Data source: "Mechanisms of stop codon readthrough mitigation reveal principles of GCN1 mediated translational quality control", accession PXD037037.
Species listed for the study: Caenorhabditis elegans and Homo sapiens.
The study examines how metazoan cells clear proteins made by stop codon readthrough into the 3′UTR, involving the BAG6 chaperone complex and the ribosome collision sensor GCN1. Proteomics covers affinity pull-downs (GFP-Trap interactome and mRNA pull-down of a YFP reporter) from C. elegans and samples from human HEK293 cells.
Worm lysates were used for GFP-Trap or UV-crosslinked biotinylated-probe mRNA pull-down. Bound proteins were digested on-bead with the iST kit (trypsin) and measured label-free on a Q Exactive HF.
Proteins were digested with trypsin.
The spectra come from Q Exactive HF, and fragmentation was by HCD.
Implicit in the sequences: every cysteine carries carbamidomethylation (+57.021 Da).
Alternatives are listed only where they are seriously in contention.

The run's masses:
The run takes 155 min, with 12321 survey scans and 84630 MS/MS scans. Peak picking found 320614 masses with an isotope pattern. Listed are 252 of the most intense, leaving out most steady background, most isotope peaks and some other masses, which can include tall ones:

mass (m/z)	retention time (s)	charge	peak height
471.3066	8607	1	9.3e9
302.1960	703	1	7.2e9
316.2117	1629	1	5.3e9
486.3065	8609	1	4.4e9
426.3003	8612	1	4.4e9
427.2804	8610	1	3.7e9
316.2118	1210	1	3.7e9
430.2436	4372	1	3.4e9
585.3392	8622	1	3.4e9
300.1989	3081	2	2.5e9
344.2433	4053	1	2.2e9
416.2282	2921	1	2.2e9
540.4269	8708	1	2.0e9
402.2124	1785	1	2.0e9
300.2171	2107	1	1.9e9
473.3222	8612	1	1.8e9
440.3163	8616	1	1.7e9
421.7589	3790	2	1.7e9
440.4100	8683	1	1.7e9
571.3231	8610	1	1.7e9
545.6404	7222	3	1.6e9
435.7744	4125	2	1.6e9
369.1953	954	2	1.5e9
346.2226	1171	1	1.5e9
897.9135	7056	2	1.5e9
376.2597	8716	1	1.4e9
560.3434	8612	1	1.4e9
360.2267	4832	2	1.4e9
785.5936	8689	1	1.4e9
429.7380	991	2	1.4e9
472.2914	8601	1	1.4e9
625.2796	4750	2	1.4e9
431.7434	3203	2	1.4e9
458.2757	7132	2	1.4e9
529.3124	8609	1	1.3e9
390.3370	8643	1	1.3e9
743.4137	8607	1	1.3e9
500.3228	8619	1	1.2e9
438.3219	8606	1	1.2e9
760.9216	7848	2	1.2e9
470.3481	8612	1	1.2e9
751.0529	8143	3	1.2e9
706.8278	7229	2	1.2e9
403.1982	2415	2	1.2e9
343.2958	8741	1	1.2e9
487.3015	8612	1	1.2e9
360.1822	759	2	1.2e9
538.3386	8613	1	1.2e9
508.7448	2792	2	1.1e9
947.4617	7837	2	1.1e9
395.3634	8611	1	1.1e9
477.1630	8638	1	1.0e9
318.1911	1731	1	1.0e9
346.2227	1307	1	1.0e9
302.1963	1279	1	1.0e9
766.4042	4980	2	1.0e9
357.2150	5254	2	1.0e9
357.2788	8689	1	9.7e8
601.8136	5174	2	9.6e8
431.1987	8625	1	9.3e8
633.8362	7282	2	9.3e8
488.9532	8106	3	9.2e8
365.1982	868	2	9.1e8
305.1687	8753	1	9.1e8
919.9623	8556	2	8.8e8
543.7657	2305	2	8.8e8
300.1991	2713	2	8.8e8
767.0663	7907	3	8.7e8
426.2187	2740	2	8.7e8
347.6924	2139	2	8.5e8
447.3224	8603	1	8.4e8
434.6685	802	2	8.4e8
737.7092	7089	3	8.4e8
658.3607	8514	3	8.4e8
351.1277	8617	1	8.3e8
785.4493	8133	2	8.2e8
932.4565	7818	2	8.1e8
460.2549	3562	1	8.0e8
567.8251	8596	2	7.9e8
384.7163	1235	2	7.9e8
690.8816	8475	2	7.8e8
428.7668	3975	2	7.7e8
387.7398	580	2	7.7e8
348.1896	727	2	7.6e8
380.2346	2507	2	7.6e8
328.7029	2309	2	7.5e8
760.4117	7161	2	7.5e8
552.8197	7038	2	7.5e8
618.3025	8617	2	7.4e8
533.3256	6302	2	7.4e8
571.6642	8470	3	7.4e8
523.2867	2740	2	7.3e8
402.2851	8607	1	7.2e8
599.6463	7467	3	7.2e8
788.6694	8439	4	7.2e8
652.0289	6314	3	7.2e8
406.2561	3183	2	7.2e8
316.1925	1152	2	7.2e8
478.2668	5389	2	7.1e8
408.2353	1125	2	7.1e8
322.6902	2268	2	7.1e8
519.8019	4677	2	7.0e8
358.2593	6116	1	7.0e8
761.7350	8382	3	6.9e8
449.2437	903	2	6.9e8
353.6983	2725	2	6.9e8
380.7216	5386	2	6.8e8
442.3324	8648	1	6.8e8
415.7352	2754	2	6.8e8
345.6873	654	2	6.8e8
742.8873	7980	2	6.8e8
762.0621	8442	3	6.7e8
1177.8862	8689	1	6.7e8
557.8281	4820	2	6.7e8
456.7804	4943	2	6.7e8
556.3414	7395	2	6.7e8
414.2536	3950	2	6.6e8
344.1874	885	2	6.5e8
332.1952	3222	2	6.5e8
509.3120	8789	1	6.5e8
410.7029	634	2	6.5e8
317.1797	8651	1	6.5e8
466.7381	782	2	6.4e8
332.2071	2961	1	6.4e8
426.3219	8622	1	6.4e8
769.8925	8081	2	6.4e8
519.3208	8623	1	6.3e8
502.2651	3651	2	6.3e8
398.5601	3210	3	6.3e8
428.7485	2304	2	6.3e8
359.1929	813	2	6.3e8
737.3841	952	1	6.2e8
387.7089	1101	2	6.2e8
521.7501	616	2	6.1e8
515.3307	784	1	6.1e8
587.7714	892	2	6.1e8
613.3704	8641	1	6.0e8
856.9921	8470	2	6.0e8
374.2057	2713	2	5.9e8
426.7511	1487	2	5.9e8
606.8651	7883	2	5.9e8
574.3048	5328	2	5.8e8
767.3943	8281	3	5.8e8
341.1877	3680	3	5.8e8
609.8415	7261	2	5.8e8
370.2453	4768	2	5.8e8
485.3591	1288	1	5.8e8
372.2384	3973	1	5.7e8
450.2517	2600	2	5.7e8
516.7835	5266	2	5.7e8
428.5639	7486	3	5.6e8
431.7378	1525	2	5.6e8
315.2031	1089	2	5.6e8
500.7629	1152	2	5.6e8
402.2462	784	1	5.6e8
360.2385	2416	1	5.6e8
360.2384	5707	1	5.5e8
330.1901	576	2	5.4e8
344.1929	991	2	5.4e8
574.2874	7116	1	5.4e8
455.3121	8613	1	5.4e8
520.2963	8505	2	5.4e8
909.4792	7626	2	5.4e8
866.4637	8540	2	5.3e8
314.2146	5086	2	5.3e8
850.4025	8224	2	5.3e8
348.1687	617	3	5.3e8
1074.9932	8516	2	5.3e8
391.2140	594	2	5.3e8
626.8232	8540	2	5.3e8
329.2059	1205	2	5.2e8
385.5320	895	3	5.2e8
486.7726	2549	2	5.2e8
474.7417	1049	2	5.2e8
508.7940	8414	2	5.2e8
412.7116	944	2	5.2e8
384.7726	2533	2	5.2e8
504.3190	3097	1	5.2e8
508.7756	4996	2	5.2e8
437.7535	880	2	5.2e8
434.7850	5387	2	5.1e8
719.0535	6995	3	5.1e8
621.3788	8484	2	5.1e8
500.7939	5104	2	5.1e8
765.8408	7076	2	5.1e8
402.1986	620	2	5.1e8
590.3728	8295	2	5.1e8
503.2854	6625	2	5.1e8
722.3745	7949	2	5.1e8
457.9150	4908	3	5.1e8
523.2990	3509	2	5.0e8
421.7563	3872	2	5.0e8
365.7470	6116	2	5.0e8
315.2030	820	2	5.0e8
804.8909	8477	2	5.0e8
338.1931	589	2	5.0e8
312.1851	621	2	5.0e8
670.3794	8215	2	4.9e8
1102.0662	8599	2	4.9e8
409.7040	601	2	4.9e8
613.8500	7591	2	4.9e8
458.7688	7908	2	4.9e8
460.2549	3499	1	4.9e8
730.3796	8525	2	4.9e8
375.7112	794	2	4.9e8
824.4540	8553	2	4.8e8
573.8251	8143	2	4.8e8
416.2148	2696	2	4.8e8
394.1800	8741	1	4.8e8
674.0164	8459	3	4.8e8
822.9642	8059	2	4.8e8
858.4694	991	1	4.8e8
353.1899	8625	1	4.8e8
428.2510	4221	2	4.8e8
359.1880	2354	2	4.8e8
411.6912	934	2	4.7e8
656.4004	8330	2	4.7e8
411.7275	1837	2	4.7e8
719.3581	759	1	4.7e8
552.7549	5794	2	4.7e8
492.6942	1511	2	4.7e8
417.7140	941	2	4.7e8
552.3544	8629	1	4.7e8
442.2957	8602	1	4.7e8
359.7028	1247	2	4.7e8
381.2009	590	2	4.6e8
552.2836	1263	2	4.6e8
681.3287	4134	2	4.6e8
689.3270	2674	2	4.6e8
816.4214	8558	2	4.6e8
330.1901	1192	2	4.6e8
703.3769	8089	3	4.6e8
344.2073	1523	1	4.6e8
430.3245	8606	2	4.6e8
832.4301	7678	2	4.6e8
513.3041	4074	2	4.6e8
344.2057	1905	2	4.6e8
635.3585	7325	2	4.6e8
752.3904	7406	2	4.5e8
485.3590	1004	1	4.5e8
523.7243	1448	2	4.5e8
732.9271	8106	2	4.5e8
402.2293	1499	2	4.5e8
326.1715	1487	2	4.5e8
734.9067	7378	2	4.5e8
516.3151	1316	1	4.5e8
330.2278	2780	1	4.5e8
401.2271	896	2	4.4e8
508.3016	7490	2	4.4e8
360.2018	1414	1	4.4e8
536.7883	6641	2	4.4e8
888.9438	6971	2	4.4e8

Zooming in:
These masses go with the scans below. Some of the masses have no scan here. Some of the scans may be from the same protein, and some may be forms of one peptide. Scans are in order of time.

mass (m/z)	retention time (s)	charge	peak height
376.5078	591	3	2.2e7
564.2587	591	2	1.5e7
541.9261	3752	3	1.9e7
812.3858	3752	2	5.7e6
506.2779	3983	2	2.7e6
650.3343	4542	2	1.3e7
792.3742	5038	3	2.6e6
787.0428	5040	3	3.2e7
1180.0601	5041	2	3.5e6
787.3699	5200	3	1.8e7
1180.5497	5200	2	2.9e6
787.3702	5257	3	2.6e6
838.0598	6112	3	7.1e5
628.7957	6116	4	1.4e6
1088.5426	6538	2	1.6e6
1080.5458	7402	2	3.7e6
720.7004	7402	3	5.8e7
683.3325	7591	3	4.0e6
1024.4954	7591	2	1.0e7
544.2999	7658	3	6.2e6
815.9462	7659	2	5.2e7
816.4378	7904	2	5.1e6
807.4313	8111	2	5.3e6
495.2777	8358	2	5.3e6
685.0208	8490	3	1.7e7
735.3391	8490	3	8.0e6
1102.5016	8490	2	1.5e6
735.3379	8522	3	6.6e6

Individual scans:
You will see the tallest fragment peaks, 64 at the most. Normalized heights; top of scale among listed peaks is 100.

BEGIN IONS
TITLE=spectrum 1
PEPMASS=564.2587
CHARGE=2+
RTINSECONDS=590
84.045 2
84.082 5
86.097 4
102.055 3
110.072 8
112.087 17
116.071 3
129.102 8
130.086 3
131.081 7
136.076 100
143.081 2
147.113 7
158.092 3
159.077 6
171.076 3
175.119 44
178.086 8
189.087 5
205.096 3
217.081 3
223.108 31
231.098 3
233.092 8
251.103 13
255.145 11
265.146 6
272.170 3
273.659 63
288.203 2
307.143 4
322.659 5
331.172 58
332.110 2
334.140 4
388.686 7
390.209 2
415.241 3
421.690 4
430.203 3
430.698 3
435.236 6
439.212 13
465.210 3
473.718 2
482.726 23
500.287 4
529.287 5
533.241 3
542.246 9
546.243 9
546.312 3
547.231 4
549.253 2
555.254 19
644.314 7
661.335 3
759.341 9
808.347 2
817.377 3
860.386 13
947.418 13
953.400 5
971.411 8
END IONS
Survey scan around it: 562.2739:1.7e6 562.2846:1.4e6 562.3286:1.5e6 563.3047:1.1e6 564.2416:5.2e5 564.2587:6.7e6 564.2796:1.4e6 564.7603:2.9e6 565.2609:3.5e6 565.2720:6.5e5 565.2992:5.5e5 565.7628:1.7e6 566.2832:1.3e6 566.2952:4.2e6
Interpretation: YSTDDNTRR
Probability: 0.99
From: Peptidase_M13_N domain-containing protein (nep-17, O45569)
Fragment annotation:
mz,ion
112.087,Imm-R-NH3
136.076,Imm-Y
158.092,y1-NH3
171.076,internal-ST-H2O
175.119,y1
189.087,internal-ST
217.081,internal-TD
223.108,a2
233.092,b2-H2O
251.103,b2
265.146,y4-NH3(2+)
273.659,y4(2+)
322.659,y5-NH3(2+)
331.172,y5(2+)
332.110,internal-TDD
334.140,b3-H2O
388.686,y6(2+)
415.241,y3-NH3
430.203,y7-H2O(2+)
430.698,y7-NH3(2+)
439.212,y7(2+)
473.718,y8-H2O(2+)
482.726,y8(2+)
529.287,y4-NH3
546.312,y4
555.254,parent-H2O(2+)
644.314,y5-NH3
661.335,y5
759.341,y6-NH3
860.386,y7-NH3
947.418,y8-NH3
953.400,b8

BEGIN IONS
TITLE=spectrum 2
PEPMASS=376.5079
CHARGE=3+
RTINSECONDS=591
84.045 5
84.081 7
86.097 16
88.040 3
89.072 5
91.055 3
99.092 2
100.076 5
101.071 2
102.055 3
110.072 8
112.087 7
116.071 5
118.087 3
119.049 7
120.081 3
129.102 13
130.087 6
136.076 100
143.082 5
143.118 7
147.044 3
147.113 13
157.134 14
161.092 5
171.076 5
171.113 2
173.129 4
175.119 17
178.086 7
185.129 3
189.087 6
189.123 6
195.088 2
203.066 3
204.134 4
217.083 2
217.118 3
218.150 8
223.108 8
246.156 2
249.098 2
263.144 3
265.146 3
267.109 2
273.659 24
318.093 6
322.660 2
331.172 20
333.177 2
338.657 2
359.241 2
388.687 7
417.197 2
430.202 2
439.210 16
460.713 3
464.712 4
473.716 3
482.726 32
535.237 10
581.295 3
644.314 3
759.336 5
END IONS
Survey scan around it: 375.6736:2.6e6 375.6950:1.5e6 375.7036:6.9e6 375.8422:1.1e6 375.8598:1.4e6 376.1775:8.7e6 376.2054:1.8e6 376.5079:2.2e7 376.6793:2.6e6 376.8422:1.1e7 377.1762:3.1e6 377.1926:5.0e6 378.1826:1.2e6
The same neutral mass as scan 1, in a different charge state and at about the same time. Shared peaks include that scan's y1, y4(2+), y5(2+), y6(2+), y7(2+) and y8(2+).
Interpretation: YSTDDNTRR
Probability: 0.99
From: Peptidase_M13_N domain-containing protein (nep-17, O45569)
Fragment annotation:
mz,ion
88.040,Imm-D
112.087,Imm-R-NH3
136.076,Imm-Y
161.092,internal-ST-CO
171.076,internal-ST-H2O
175.119,y1
189.087,internal-ST
217.083,internal-TD
223.108,a2
265.146,y4-NH3(2+)
273.659,y4(2+)
322.660,y5-NH3(2+)
331.172,y5(2+)
388.687,y6(2+)
430.202,y7-H2O(2+)
439.210,y7(2+)
473.716,y8-H2O(2+)
482.726,y8(2+)
644.314,y5-NH3
759.336,y6-NH3

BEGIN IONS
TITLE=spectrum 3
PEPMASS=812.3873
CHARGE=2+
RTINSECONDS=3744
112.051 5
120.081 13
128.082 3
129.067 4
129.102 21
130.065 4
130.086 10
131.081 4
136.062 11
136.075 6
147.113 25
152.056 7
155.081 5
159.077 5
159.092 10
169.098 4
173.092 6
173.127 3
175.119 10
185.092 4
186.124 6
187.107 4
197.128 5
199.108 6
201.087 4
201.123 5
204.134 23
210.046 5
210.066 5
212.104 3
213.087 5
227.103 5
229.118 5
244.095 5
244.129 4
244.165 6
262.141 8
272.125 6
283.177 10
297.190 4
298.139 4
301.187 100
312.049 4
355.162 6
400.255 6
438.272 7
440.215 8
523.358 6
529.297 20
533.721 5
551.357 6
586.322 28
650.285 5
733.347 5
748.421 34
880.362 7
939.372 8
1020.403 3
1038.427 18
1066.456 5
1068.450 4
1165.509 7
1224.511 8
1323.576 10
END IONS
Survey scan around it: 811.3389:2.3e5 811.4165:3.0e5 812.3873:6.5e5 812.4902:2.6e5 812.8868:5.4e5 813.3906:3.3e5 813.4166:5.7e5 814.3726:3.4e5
Interpretation: SAPEQHCEVWVPGK
Probability: 0.99
From: Peptidase_M13_N domain-containing protein (nep-17, O45569)
Fragment annotation:
mz,ion
129.102,y1-H2O
130.086,y1-NH3
131.081,a2
147.113,y1
155.081,internal-PG
159.077,b2
159.092,Imm-W
169.098,internal-AP
186.124,y2-H2O
187.107,y2-NH3
197.128,internal-VP
199.108,internal-PE-CO
201.123,internal-EV-CO
204.134,y2
227.103,internal-PE
229.118,internal-EV
283.177,y3-H2O
298.139,internal-APE
301.187,y3
355.162,internal-PEQ
400.255,y4
650.285,b6
733.347,y12(2+)
939.372,b8
1038.427,b9
1224.511,b10
1323.576,b11

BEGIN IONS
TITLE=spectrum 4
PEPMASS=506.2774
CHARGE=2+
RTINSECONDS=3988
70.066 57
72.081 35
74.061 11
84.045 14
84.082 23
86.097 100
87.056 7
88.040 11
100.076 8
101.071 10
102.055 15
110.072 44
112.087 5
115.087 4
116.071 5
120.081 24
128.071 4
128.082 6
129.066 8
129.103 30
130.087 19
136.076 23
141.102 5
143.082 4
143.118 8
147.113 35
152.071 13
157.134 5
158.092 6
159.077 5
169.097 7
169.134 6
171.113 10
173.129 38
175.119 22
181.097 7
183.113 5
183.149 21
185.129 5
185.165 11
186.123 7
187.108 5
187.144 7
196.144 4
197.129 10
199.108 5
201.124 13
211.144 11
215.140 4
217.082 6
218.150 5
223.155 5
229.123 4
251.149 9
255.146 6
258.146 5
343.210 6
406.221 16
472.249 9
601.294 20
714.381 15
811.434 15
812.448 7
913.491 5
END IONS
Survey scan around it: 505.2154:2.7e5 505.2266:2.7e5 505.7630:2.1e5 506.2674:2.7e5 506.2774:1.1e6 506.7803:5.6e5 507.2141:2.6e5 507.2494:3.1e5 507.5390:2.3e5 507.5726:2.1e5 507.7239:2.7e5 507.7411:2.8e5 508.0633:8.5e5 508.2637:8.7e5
Interpretation: SIPLEEAPR
Probability: 0.99
From: B box-type domain-containing protein (CELE_F25F8.1, P91272)
Fragment annotation:
mz,ion
70.066,Imm-P
84.045,Imm-E-H2O
86.097,Imm-L/I
102.055,Imm-E
112.087,Imm-R-NH3
158.092,y1-NH3
173.129,a2
175.119,y1
183.113,b2-H2O
201.124,b2
255.146,y2-NH3
343.210,y3
406.221,y7(2+)
472.249,y4
601.294,y5
714.381,y6
811.434,y7

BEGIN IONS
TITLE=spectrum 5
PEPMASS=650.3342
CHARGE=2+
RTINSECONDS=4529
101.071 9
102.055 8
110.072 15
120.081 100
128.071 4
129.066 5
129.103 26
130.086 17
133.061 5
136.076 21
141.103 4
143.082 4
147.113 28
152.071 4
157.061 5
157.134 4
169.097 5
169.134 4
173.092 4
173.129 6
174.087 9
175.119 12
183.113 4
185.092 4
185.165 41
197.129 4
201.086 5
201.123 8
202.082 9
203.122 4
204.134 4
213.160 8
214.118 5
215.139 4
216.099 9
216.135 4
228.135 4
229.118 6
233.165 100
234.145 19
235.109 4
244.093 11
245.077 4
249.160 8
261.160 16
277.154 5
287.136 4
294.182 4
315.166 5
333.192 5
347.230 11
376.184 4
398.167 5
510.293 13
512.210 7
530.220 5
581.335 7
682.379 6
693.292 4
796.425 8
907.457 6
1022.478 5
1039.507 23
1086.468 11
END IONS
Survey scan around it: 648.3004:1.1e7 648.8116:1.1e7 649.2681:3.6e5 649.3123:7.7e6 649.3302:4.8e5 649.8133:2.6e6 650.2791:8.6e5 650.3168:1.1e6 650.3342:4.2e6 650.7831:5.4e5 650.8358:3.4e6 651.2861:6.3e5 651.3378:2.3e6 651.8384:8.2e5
Interpretation: FIDQNTAYLSK
Probability: 0.99
From: Peptidase_M13_N domain-containing protein (nep-17, O45569)
Fragment annotation:
mz,ion
101.071,Imm-Q
120.081,Imm-F
129.103,y1-H2O
130.086,y1-NH3
136.076,Imm-Y
147.113,y1
173.092,internal-TA
173.129,internal-LS-CO
183.113,internal-LS-H2O
201.123,internal-LS
216.099,internal-NT
216.135,y2-H2O
229.118,internal-ID
233.165,a2
234.145,y2
235.109,internal-AY
244.093,internal-DQ
249.160,internal-YL-CO
261.160,b2
277.154,internal-YL
287.136,internal-NTA
347.230,y3
376.184,b3
510.293,y4
581.335,y5
682.379,y6
796.425,y7
907.457,y8-NH3
1022.478,y9-NH3
1039.507,y9

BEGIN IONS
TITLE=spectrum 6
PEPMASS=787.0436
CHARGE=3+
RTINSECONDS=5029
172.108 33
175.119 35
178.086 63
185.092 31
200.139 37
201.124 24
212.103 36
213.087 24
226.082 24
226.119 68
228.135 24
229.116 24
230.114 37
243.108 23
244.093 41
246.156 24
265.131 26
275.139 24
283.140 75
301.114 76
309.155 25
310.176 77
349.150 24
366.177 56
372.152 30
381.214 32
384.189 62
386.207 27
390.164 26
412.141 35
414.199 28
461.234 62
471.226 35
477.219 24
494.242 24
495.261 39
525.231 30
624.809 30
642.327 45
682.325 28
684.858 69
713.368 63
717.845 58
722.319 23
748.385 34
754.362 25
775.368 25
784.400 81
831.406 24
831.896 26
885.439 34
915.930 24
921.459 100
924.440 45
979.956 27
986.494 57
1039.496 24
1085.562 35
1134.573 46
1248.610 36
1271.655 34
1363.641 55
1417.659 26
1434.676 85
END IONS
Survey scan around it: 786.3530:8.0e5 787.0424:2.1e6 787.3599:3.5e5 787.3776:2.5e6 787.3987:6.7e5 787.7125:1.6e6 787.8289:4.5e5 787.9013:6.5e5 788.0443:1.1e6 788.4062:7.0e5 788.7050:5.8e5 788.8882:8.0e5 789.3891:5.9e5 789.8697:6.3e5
Interpretation: GPQTQGENIADNGGVHAAFNAYK
Probability: 0.99
From: Peptidase_M13_N domain-containing protein (nep-17, O45569)
Fragment annotation:
mz,ion
200.139,internal-NI-CO
212.103,internal-QT-H2O
226.082,internal-EN-H2O
226.119,internal-PQ
228.135,internal-NI
230.114,internal-QT
244.093,internal-EN
265.131,b3-H2O
283.140,b3
301.114,internal-GEN
310.176,y2
349.150,internal-NAY
366.177,b4-H2O
381.214,y3
384.189,b4
414.199,internal-GENI
461.234,y8(2+)
495.261,y4
624.809,y12(2+)
642.327,y5
682.325,y13(2+)
713.368,y6
717.845,y14(2+)
784.400,y7
831.406,y16(2+)
915.930,y18-NH3(2+)
921.459,y8
924.440,y18(2+)
979.956,y19-NH3(2+)
1134.573,y11
1248.610,y12
1363.641,y13
1417.659,y14-NH3
1434.676,y14

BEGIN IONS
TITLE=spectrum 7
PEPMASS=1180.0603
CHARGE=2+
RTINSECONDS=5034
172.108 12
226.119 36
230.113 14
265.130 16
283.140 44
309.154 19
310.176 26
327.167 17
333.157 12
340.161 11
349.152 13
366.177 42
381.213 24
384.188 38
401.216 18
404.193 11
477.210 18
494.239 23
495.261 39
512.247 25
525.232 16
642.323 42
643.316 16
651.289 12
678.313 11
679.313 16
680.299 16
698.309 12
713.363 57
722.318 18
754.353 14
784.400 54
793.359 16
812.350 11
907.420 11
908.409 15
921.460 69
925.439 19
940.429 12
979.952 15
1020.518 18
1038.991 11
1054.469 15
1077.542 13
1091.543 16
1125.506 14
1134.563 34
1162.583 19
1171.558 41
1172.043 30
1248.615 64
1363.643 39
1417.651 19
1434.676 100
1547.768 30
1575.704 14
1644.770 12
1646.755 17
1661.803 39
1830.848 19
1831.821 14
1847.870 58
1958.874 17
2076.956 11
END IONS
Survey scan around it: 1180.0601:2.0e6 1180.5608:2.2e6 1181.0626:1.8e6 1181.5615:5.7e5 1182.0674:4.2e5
The same neutral mass as scan 6, at another charge and at about the same time. Recurring here: scan 6's y5, y6, y7, y8, y11, y12, y13 and y14.
Interpretation: GPQTQGENIADNGGVHAAFNAYK
Probability: 0.99
From: Peptidase_M13_N domain-containing protein (nep-17, O45569)
Fragment annotation:
mz,ion
226.119,internal-PQ
230.113,internal-QT
265.130,b3-H2O
283.140,b3
309.154,internal-PQT-H2O
310.176,y2
327.167,internal-PQT
333.157,internal-AFN
349.152,internal-NAY
366.177,b4-H2O
381.213,y3
384.188,b4
404.193,internal-AAFN
494.239,b5-H2O
495.261,y4
512.247,b5
642.323,y5
680.299,b7-H2O
698.309,b7
713.363,y6
784.400,y7
812.350,b8
907.420,b9-H2O
908.409,b9-NH3
921.460,y8
925.439,b9
979.952,y19-NH3(2+)
1020.518,y9
1038.991,y20(2+)
1077.542,y10
1134.563,y11
1171.558,parent-NH3(2+)
1248.615,y12
1363.643,y13
1417.651,y14-NH3
1434.676,y14
1547.768,y15
1575.704,b16
1644.770,y16-NH3
1646.755,b17
1661.803,y16
1830.848,y18-NH3
1847.870,y18
2076.956,y20

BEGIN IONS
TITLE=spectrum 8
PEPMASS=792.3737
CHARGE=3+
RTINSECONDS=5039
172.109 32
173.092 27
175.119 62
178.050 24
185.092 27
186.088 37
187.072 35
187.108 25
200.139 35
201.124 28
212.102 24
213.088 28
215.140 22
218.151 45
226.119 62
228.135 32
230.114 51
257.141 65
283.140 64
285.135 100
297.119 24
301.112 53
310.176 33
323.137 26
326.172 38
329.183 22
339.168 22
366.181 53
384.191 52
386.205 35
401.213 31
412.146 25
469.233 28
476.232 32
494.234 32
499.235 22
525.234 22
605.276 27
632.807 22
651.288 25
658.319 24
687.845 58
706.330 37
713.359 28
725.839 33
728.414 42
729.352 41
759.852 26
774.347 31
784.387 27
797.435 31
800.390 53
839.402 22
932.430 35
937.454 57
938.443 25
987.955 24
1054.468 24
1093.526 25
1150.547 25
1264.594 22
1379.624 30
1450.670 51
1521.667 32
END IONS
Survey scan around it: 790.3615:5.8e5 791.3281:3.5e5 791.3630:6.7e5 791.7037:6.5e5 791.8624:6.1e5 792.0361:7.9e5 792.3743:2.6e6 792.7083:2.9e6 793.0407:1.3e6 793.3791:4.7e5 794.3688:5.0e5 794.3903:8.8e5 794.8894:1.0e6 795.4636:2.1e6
Interpretation: unidentified

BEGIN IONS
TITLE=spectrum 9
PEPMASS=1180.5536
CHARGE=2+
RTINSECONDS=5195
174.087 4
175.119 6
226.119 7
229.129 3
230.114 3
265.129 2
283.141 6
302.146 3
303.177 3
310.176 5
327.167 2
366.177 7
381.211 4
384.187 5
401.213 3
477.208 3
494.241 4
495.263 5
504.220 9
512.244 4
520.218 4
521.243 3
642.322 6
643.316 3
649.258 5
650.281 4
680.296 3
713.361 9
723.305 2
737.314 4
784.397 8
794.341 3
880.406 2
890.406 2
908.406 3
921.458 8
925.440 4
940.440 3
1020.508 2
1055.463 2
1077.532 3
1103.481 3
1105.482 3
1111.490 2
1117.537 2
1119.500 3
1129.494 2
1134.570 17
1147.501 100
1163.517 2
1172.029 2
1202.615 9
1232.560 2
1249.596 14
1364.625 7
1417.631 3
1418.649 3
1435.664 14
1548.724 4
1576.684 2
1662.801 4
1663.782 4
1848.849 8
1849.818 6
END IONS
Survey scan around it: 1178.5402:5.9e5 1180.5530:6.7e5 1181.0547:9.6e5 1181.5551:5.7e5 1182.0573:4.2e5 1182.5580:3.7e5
Relative to scan 6, the neutral mass is about 0.98 Da heavier. Recurring here: that scan's y2, y3, y4, y5, y6, y7, y8 and y11. Moved by the same mass: scan 6's y12 to 1249.596, y13 to 1364.625, y14 to 1435.664.
Interpretation: GPQTQGENIADN[Deamidated]GGVHAAFNAYK
Probability: 0.99
From: Peptidase_M13_N domain-containing protein (nep-17, O45569)
Fragment annotation:
mz,ion
226.119,internal-PQ
230.114,internal-QT
265.129,b3-H2O
283.141,b3
310.176,y2
327.167,internal-PQT
366.177,b4-H2O
381.211,y3
384.187,b4
494.241,b5-H2O
495.263,y4
512.244,b5
642.322,y5
680.296,b7-H2O
713.361,y6
784.397,y7
794.341,b8-H2O
908.406,b9-NH3
921.458,y8
925.440,b9
1020.508,y9
1077.532,y10
1111.490,b11
1117.537,y11-NH3
1134.570,y11
1172.029,parent-NH3(2+)
1232.560,y12-NH3
1249.596,y12
1364.625,y13
1417.631,y14-H2O
1418.649,y14-NH3
1435.664,y14
1548.724,y15
1576.684,b16
1662.801,y16
1848.849,y18

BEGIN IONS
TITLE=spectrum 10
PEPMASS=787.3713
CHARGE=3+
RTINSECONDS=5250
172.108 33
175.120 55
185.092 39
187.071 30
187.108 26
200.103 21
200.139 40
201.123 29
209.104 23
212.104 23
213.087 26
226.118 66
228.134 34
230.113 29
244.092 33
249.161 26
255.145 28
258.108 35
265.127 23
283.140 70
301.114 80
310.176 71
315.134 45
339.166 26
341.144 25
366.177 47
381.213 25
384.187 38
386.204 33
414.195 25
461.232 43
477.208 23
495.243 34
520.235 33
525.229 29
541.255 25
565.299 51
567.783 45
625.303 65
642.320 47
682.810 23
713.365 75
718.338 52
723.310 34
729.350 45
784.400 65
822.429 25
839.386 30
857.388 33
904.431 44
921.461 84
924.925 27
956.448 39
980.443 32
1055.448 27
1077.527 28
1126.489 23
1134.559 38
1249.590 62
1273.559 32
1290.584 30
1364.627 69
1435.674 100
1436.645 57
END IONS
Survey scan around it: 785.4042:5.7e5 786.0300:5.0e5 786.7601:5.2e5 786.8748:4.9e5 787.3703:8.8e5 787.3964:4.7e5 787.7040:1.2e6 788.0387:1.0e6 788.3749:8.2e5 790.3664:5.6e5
Same neutral mass as scan 9, in a different charge state. The peaks in common include that scan's y6, y7, y8, y10, y11, y12, y13 and y14.
Interpretation: GPQTQGENIADN[Deamidated]GGVHAAFNAYK
Probability: 0.99
From: Peptidase_M13_N domain-containing protein (nep-17, O45569)
Fragment annotation:
mz,ion
187.071,internal-GE
200.139,internal-NI-CO
209.104,internal-HA
212.104,internal-QT-H2O
226.118,internal-PQ
228.134,internal-NI
230.113,internal-QT
244.092,internal-EN
255.145,a3
265.127,b3-H2O
283.140,b3
301.114,internal-GEN
310.176,y2
366.177,b4-H2O
381.213,y3
384.187,b4
414.195,internal-GENI
461.232,y8(2+)
567.783,y11(2+)
625.303,y12(2+)
642.320,y5
682.810,y13(2+)
713.365,y6
718.338,y14(2+)
784.400,y7
904.431,y8-NH3
921.461,y8
924.925,y18(2+)
980.443,y19-NH3(2+)
1077.527,y10
1134.559,y11
1249.590,y12
1364.627,y13
1435.674,y14

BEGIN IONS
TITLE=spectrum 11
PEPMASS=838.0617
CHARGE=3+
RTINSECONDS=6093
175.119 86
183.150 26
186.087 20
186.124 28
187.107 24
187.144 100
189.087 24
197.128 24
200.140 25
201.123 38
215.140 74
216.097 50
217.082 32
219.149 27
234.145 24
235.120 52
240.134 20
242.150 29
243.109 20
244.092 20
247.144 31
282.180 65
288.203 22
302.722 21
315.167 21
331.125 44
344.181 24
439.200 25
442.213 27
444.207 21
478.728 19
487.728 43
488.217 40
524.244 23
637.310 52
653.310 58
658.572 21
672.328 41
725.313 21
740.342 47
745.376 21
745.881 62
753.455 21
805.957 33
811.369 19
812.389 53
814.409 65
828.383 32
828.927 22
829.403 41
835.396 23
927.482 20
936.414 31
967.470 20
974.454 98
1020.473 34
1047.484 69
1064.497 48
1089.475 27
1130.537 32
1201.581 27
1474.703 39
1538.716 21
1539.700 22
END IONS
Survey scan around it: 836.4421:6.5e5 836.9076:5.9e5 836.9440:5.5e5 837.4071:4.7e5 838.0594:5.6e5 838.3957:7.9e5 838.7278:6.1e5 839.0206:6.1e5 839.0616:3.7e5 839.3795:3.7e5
Interpretation: RTDDALYTQIM[Oxidation]VDPHSPSMYR
Probability: 0.99
From: Peptidase_M13_N domain-containing protein (nep-17, O45569)
Fragment annotation:
mz,ion
175.119,y1
439.200,y7(2+)
478.728,y8-H2O(2+)
487.728,y8(2+)
488.217,b4
524.244,b9-NH3(2+)
653.310,y5
672.328,b6
740.342,y6
835.396,b7
974.454,y8
1047.484,b9-NH3
1064.497,b9
1089.475,y9
1538.716,b13

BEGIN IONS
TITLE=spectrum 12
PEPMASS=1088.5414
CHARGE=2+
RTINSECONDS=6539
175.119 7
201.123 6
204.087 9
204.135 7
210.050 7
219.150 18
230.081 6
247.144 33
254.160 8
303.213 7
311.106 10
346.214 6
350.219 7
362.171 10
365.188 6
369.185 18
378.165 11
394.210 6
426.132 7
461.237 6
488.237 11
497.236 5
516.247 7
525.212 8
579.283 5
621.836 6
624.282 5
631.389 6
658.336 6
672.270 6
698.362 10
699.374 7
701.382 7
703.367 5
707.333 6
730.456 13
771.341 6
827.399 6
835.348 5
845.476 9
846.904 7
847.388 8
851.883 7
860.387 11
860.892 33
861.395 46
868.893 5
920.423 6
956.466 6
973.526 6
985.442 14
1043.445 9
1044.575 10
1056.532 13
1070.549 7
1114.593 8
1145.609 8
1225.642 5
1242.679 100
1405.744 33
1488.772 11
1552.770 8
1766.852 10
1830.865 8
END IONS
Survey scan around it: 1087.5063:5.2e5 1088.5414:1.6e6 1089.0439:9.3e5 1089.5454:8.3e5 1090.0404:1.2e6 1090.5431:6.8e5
Interpretation: VFVDYM[Oxidation]YPTAQDVTNIRK
Probability: 0.99
From: Peptidase_M13_N domain-containing protein (nep-17, O45569)
Fragment annotation:
mz,ion
201.123,internal-VT
219.150,a2
247.144,b2
303.213,y2
311.106,internal-YM[Oxidation]
346.214,b3
362.171,internal-FVD
378.165,internal-VDY
426.132,internal-DYM[Oxidation]
461.237,b4
621.836,y11(2+)
631.389,y5
703.367,y12(2+)
707.333,b6-CH4SO
730.456,y6
771.341,b6
845.476,y7
956.466,y16-H2O(2+)
973.526,y8
1044.575,y9
1056.532,parent-CH4SO(2+)
1145.609,y10
1225.642,y11-NH3
1242.679,y11
1405.744,y12
1488.772,y13-CH4SO
1552.770,y13
1830.865,y15

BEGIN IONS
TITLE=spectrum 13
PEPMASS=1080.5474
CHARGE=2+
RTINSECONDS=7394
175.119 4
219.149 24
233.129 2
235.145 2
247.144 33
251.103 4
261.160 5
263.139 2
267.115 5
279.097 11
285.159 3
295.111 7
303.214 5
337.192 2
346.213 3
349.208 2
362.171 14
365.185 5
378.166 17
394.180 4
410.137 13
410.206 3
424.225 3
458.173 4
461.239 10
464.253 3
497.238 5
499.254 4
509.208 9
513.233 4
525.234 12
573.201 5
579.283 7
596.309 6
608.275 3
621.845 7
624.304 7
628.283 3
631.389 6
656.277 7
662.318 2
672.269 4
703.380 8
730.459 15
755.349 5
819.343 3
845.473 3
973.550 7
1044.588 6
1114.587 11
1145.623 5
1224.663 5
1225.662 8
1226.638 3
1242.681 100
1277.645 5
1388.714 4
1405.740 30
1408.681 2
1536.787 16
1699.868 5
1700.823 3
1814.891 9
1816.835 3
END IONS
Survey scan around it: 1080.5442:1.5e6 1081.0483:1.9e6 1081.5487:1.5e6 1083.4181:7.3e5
Relative to scan 12, the neutral mass is about 15.99 Da lighter. Shared peaks include that scan's y6, y7, y9, y10, y11, y11(2+), y12 and y12(2+). Moved by the same mass: that scan's b6 to 755.349, y13 to 1536.787, y15 to 1814.891.
Interpretation: VFVDYMYPTAQDVTNIRK
Probability: 0.99
From: Peptidase_M13_N domain-containing protein (nep-17, O45569)
Fragment annotation:
mz,ion
219.149,a2
247.144,b2
251.103,internal-DY-CO
267.115,internal-YM-CO
279.097,internal-DY
295.111,internal-YM
303.214,y2
346.213,b3
362.171,internal-FVD
378.166,internal-VDY
410.137,internal-DYM
458.173,internal-YMY
461.239,b4
509.208,internal-VDYM
513.233,internal-PTAQD
525.234,internal-FVDY
573.201,internal-DYMY
596.309,a5
621.845,y11(2+)
624.304,b5
631.389,y5
703.380,y12(2+)
730.459,y6
755.349,b6
845.473,y7
973.550,y8
1044.588,y9
1145.623,y10
1224.663,y11-H2O
1225.662,y11-NH3
1242.681,y11
1388.714,y12-NH3
1405.740,y12
1536.787,y13
1699.868,y14
1814.891,y15

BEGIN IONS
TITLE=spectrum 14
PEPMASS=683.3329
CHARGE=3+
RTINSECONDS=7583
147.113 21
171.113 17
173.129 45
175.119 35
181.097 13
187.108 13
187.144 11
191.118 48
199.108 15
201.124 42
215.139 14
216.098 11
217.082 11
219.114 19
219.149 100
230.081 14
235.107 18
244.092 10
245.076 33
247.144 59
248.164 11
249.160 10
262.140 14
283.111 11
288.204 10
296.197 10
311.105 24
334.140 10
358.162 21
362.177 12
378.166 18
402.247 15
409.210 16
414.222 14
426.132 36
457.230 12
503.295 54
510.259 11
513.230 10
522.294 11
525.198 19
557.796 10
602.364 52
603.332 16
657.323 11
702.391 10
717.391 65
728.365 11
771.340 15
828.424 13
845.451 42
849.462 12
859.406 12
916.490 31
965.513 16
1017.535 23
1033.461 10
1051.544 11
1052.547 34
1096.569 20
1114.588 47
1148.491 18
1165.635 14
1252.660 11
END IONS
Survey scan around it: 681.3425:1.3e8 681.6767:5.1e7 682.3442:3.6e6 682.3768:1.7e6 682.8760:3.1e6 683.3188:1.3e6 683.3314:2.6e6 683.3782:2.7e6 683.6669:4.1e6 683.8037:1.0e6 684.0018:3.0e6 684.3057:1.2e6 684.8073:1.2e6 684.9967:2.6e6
Relative to scan 12, this peptide measures about 128.09 Da lighter. The peaks in common include that scan's b2 and b6. Shifted by that mass: that scan's y2 to 175.119 (y1 here), y5 to 503.295 (y4 here), y6 to 602.364 (y5 here), y7 to 717.391 (y6 here), y8 to 845.451 (y7 here).
Interpretation: VFVDYM[Oxidation]YPTAQDVTNIR
Probability: 0.99
From: Peptidase_M13_N domain-containing protein (nep-17, O45569)
Fragment annotation:
mz,ion
171.113,internal-PT-CO
173.129,internal-VT-CO
175.119,y1
181.097,internal-PT-H2O
199.108,internal-PT
201.124,internal-VT
216.098,internal-TN
219.149,a2
244.092,internal-QD
247.144,b2
283.111,internal-YM[Oxidation]-CO
288.204,y2
311.105,internal-YM[Oxidation]
378.166,internal-VDY
402.247,y3
414.222,y7-H2O(2+)
426.132,internal-DYM[Oxidation]
503.295,y4
513.230,internal-PTAQD
557.796,y10(2+)
602.364,y5
717.391,y6
771.340,b6
828.424,y7-NH3
845.451,y7
916.490,y8
1017.535,y9
1096.569,y10-H2O
1114.588,y10

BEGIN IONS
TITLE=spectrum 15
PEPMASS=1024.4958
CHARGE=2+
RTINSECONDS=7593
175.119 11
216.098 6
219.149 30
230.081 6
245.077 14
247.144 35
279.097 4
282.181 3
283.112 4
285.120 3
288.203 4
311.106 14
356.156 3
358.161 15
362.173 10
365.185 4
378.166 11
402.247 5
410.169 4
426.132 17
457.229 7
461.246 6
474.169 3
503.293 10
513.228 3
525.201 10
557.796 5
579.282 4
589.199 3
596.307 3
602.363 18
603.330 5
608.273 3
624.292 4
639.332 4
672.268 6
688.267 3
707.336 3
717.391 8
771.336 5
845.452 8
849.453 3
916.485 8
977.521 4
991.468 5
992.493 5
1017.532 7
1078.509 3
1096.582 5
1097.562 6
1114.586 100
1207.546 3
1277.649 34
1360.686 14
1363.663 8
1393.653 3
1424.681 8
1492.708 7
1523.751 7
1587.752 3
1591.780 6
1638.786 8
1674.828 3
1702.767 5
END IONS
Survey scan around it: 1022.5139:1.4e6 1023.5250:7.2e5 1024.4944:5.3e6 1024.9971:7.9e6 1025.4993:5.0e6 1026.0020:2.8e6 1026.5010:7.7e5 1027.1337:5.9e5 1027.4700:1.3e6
Same neutral mass as scan 14, in a different charge state and at about the same time. Shared peaks include scan 14's y4, y5, y6, y7, y8, y9, y10 and y10(2+).
Interpretation: VFVDYM[Oxidation]YPTAQDVTNIR
Probability: 0.99
From: Peptidase_M13_N domain-containing protein (nep-17, O45569)
Fragment annotation:
mz,ion
175.119,y1
216.098,internal-TN
219.149,a2
247.144,b2
279.097,internal-DY
283.112,internal-YM[Oxidation]-CO
288.203,y2
311.106,internal-YM[Oxidation]
362.173,internal-FVD
378.166,internal-VDY
402.247,y3
426.132,internal-DYM[Oxidation]
474.169,internal-YM[Oxidation]Y
503.293,y4
513.228,internal-PTAQD
525.201,internal-VDYM[Oxidation]
557.796,y10(2+)
589.199,internal-DYM[Oxidation]Y
602.363,y5
639.332,y11(2+)
707.336,b6-CH4SO
717.391,y6
771.336,b6
845.452,y7
916.485,y8
992.493,parent-CH4SO(2+)
1017.532,y9
1096.582,y10-H2O
1097.562,y10-NH3
1114.586,y10
1277.649,y11
1360.686,y12-CH4SO
1424.681,y12
1523.751,y13-CH4SO
1587.752,y13
1638.786,y14-CH4SO
1702.767,y14

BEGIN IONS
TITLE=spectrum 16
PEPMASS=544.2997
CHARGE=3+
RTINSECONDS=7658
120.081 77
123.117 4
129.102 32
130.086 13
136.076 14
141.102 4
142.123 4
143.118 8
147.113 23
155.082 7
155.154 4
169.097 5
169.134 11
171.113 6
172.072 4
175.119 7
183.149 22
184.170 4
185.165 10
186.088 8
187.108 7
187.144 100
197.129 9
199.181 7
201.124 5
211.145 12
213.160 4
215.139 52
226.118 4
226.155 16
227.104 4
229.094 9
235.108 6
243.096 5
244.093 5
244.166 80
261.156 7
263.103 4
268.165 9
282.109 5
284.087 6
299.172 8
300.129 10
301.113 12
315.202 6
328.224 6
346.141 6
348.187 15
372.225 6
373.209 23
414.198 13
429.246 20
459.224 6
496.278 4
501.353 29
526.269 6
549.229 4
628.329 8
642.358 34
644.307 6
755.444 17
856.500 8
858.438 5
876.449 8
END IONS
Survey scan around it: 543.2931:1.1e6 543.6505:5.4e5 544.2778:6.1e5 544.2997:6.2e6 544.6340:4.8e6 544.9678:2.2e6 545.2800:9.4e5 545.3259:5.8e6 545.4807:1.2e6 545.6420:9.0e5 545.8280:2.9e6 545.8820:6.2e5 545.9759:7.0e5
Interpretation: TLIGQDFTLVNGGAPK
Probability: 0.99
From: Peptidase_M13_N domain-containing protein (nep-17, O45569)
Fragment annotation:
mz,ion
120.081,Imm-F
129.102,y1-H2O
130.086,y1-NH3
141.102,internal-AP-CO
143.118,internal-IG-CO
147.113,y1
169.097,internal-AP
171.113,internal-IG
172.072,internal-NG
185.165,internal-LV-CO
186.088,internal-GQ
187.144,a2
197.129,b2-H2O
213.160,internal-LV
215.139,b2
226.118,internal-GAP
226.155,y2-H2O
229.094,internal-NGG
235.108,internal-DF-CO
244.093,internal-QD
244.166,y2
263.103,internal-DF
299.172,internal-IGQ
300.129,internal-NGGA
301.113,internal-GQD
315.202,y3
328.224,b3
372.225,y4
414.198,internal-IGQD
429.246,y5
496.278,b5-NH3
628.329,b6
642.358,y7
755.444,y8
858.438,b8-H2O
876.449,b8

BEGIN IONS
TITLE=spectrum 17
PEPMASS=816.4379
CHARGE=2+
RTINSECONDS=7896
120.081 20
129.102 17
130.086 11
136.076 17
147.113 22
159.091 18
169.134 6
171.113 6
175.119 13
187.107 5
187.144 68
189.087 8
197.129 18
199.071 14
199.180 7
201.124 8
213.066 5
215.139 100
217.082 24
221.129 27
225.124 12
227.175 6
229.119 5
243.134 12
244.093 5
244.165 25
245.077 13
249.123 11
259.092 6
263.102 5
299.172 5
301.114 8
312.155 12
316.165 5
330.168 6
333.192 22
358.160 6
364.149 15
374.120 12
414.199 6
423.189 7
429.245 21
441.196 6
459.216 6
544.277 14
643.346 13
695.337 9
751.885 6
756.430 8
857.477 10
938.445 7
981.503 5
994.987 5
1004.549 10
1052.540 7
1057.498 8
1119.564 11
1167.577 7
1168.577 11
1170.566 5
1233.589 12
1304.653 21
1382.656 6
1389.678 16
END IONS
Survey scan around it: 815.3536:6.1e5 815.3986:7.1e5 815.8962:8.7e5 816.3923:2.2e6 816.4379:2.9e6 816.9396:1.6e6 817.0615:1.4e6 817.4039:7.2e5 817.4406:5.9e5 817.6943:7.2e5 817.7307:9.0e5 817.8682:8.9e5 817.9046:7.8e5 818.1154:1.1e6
Compared with scan 16, this peptide measures about 0.98 Da heavier. The peaks in common include that scan's b2, y1, y2 and y5. Moved by the same mass: scan 16's y7 to 643.346, y8 to 756.430.
Interpretation: TLIGQDFTLVN[Deamidated]GGAPK
Probability: 0.99
From: Peptidase_M13_N domain-containing protein (nep-17, O45569)
Fragment annotation:
mz,ion
120.081,Imm-F
129.102,y1-H2O
130.086,y1-NH3
147.113,y1
171.113,internal-IG
187.144,a2
197.129,b2-H2O
199.180,internal-LI-CO
215.139,b2
221.129,internal-FT-CO
227.175,internal-LI
244.093,internal-QD
244.165,y2
249.123,internal-FT
263.102,internal-DF
299.172,internal-IGQ
301.114,internal-GQD
364.149,internal-DFT
414.199,internal-IGQD
429.245,y5
544.277,y6
643.346,y7
756.430,y8
857.477,y9
1004.549,y10
1119.564,y11
1304.653,y13

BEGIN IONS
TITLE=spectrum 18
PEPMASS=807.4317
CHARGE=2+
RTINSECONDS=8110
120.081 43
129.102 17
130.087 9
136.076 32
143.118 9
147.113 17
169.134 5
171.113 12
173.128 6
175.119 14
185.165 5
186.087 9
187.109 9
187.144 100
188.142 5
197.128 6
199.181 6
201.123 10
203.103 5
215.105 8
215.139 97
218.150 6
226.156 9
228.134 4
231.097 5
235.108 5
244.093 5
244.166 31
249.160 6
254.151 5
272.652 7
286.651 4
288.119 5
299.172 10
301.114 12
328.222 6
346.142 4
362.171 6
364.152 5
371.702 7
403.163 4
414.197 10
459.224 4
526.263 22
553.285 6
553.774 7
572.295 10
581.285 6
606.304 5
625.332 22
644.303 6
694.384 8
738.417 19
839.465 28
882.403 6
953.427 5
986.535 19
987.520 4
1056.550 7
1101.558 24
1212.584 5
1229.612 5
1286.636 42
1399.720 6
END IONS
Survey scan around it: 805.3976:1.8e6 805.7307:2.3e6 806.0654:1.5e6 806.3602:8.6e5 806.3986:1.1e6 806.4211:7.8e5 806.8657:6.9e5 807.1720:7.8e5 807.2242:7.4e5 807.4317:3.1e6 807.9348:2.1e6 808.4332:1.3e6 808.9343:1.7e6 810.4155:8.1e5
Relative to scan 16, this peptide measures about 17.03 Da lighter. Recurring here: that scan's b2, b3, y1 and y2. Shifted by that mass: scan 16's y7 to 625.332, y8 to 738.417.
Interpretation: TLIGQDFTLVN[Ammonia-loss]GGAPK
Probability: 0.70
From: Peptidase_M13_N domain-containing protein (nep-17, O45569), if the peptide is right
Fragment annotation:
mz,ion
120.081,Imm-F
129.102,y1-H2O
130.087,y1-NH3
143.118,internal-IG-CO
147.113,y1
171.113,internal-IG
186.087,internal-GQ
187.144,a2
197.128,b2-H2O
215.139,b2
226.156,y2-H2O
244.093,internal-QD
244.166,y2
299.172,internal-IGQ
301.114,internal-GQD
328.222,b3
346.142,internal-DFT-H2O
364.152,internal-DFT
414.197,internal-IGQD
526.263,y6
606.304,y12-H2O(2+)
625.332,y7
738.417,y8
839.465,y9
986.535,y10
1101.558,y11
1212.584,y12-NH3
1229.612,y12
1286.636,y13
1399.720,y14

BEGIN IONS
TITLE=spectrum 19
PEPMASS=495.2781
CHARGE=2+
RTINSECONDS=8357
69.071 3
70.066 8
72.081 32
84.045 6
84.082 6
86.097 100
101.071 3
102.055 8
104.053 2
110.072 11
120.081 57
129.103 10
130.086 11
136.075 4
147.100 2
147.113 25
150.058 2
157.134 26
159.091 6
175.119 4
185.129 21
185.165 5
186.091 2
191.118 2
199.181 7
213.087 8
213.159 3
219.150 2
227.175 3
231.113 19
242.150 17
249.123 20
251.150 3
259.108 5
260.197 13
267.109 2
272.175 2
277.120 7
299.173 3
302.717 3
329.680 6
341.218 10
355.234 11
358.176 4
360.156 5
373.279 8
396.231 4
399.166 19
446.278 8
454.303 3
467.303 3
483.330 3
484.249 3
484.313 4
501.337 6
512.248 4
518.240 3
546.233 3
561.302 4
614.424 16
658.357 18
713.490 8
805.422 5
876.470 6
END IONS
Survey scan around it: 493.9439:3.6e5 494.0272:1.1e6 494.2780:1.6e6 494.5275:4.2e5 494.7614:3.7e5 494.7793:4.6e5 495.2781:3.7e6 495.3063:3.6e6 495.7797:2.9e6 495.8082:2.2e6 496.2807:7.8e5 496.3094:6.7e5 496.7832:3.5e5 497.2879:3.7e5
Interpretation: IAFPDWIK
Probability: 0.99
From: Peptidase_M13_N domain-containing protein (nep-17, O45569)
Fragment annotation:
mz,ion
70.066,Imm-P
84.082,Imm-K-NH3
86.097,Imm-L/I
120.081,Imm-F
129.103,y1-H2O
130.086,y1-NH3
147.113,y1
157.134,a2
159.091,Imm-W
185.129,b2
213.087,internal-PD
260.197,y2
329.680,y5(2+)
360.156,internal-FPD
399.166,internal-PDW
446.278,y3
512.248,internal-PDWI
546.233,internal-FPDW
561.302,y4
658.357,y5
805.422,y6
876.470,y7

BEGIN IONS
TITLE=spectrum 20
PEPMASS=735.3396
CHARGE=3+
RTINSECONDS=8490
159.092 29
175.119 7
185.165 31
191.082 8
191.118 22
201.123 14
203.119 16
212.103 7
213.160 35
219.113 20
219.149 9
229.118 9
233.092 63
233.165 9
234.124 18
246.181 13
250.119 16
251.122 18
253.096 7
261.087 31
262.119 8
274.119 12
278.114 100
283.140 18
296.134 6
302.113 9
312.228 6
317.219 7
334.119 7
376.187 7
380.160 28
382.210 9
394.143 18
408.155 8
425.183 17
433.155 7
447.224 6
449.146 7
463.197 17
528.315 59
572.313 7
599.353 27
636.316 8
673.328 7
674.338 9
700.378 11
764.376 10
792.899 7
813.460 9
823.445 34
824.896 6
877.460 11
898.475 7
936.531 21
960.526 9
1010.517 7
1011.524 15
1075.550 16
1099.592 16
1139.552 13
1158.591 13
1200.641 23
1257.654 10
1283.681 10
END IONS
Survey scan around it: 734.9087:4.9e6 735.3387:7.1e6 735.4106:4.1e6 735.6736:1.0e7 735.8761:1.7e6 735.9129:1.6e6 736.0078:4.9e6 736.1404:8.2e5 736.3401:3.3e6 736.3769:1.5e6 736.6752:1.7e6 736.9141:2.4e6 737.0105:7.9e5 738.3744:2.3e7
Interpretation: YNFMDWM[Oxidation]TYLSHAPNAVK
Probability: 0.98
From: Peptidase_M13_N domain-containing protein (nep-17, O45569)
Fragment annotation:
mz,ion
159.092,Imm-W
246.181,y2
250.119,a2
261.087,b2-NH3
278.114,b2
283.140,internal-APN
296.134,internal-SHA
317.219,y3
382.210,internal-PNAV
394.143,internal-FMD
408.155,b3-NH3
425.183,b3
433.155,internal-MDW
528.315,y5
599.353,y6
674.338,y12(2+)
792.899,y14-CH4SO(2+)
823.445,y8
824.896,y14(2+)
936.531,y9
1099.592,y10
1200.641,y11
1283.681,y12-CH4SO

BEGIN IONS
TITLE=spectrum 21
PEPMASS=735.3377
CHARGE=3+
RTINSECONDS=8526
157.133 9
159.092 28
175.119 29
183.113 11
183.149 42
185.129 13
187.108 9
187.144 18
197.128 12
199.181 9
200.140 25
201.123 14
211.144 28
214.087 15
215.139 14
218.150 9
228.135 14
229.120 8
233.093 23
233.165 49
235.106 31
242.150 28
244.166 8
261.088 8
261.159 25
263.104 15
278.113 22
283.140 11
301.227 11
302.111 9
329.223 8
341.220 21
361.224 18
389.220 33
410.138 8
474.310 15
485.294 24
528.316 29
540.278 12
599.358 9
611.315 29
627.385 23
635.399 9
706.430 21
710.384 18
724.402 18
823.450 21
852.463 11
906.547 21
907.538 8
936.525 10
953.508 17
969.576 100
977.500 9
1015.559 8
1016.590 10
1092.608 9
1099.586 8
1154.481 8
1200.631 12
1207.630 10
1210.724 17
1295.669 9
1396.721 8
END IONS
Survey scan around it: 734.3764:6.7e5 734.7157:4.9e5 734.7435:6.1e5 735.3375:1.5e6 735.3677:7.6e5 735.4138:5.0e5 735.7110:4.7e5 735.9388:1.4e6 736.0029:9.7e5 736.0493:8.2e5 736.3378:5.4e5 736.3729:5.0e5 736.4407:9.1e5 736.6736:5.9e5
Interpretation: YNFM[Oxidation]DWMTYLSHAPNAVK
Probability: 0.45
Other possibilities: YNFMDWM[Oxidation]TYLSHAPNAVK, probability 0.40
From: Peptidase_M13_N domain-containing protein (nep-17, O45569)
Fragment annotation (first sequence):
mz,ion
159.092,Imm-W
261.088,b2-NH3
278.113,b2
528.316,y5
599.358,y6
823.450,y8
936.525,y9
1099.586,y10
1200.631,y11

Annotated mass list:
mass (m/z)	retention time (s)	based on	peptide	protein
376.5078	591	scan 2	YSTDDNTRR	nep-17
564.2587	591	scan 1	YSTDDNTRR	nep-17
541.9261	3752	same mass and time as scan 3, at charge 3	SAPEQHCEVWVPGK	nep-17
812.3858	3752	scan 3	SAPEQHCEVWVPGK	nep-17
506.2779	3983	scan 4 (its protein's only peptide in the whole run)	SIPLEEAPR	B box-type domain-containing protein (P91272) (rests on one peptide)
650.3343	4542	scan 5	FIDQNTAYLSK	nep-17
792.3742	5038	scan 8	unassigned	-
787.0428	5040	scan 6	GPQTQGENIADNGGVHAAFNAYK	nep-17
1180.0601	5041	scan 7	GPQTQGENIADNGGVHAAFNAYK	nep-17
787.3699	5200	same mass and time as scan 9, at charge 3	GPQTQGENIADN[Deamidated]GGVHAAFNAYK	nep-17
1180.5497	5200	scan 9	GPQTQGENIADN[Deamidated]GGVHAAFNAYK	nep-17
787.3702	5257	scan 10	GPQTQGENIADN[Deamidated]GGVHAAFNAYK	nep-17
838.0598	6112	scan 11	RTDDALYTQIM[Oxidation]VDPHSPSMYR	nep-17
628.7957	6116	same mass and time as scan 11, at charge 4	RTDDALYTQIM[Oxidation]VDPHSPSMYR	nep-17
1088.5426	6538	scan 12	VFVDYM[Oxidation]YPTAQDVTNIRK	nep-17
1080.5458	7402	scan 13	VFVDYMYPTAQDVTNIRK	nep-17
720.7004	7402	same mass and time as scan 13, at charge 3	VFVDYMYPTAQDVTNIRK	nep-17
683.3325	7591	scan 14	VFVDYM[Oxidation]YPTAQDVTNIR	nep-17
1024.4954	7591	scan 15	VFVDYM[Oxidation]YPTAQDVTNIR	nep-17
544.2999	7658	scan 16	TLIGQDFTLVNGGAPK	nep-17
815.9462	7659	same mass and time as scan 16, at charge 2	TLIGQDFTLVNGGAPK	nep-17
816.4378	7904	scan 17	TLIGQDFTLVN[Deamidated]GGAPK	nep-17
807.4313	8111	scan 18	TLIGQDFTLVN[Ammonia-loss]GGAPK (uncertain)	nep-17, if the peptide is right
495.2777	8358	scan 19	IAFPDWIK	nep-17
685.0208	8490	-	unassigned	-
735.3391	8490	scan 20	YNFMDWM[Oxidation]TYLSHAPNAVK	nep-17
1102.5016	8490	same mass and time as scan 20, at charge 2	YNFMDWM[Oxidation]TYLSHAPNAVK	nep-17
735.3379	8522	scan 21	YNFM[Oxidation]DWMTYLSHAPNAVK (site uncertain)	nep-17

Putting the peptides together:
- Scans 1, 2, 3, 5, 6, 7, 9, 10, 11, 12, 13, 14, 15, 16, 17, 19, 20 and 21: 10 peptides of Peptidase_M13_N domain-containing protein (nep-17, O45569). These scans cover residues 973-988, 1030-1040, 1096-1104, 1122-1139, 1246-1263, 1305-1312, 1470-1492, 1531-1551 and 1574-1587 of its 1589 residues. Scan 18 may belong here too.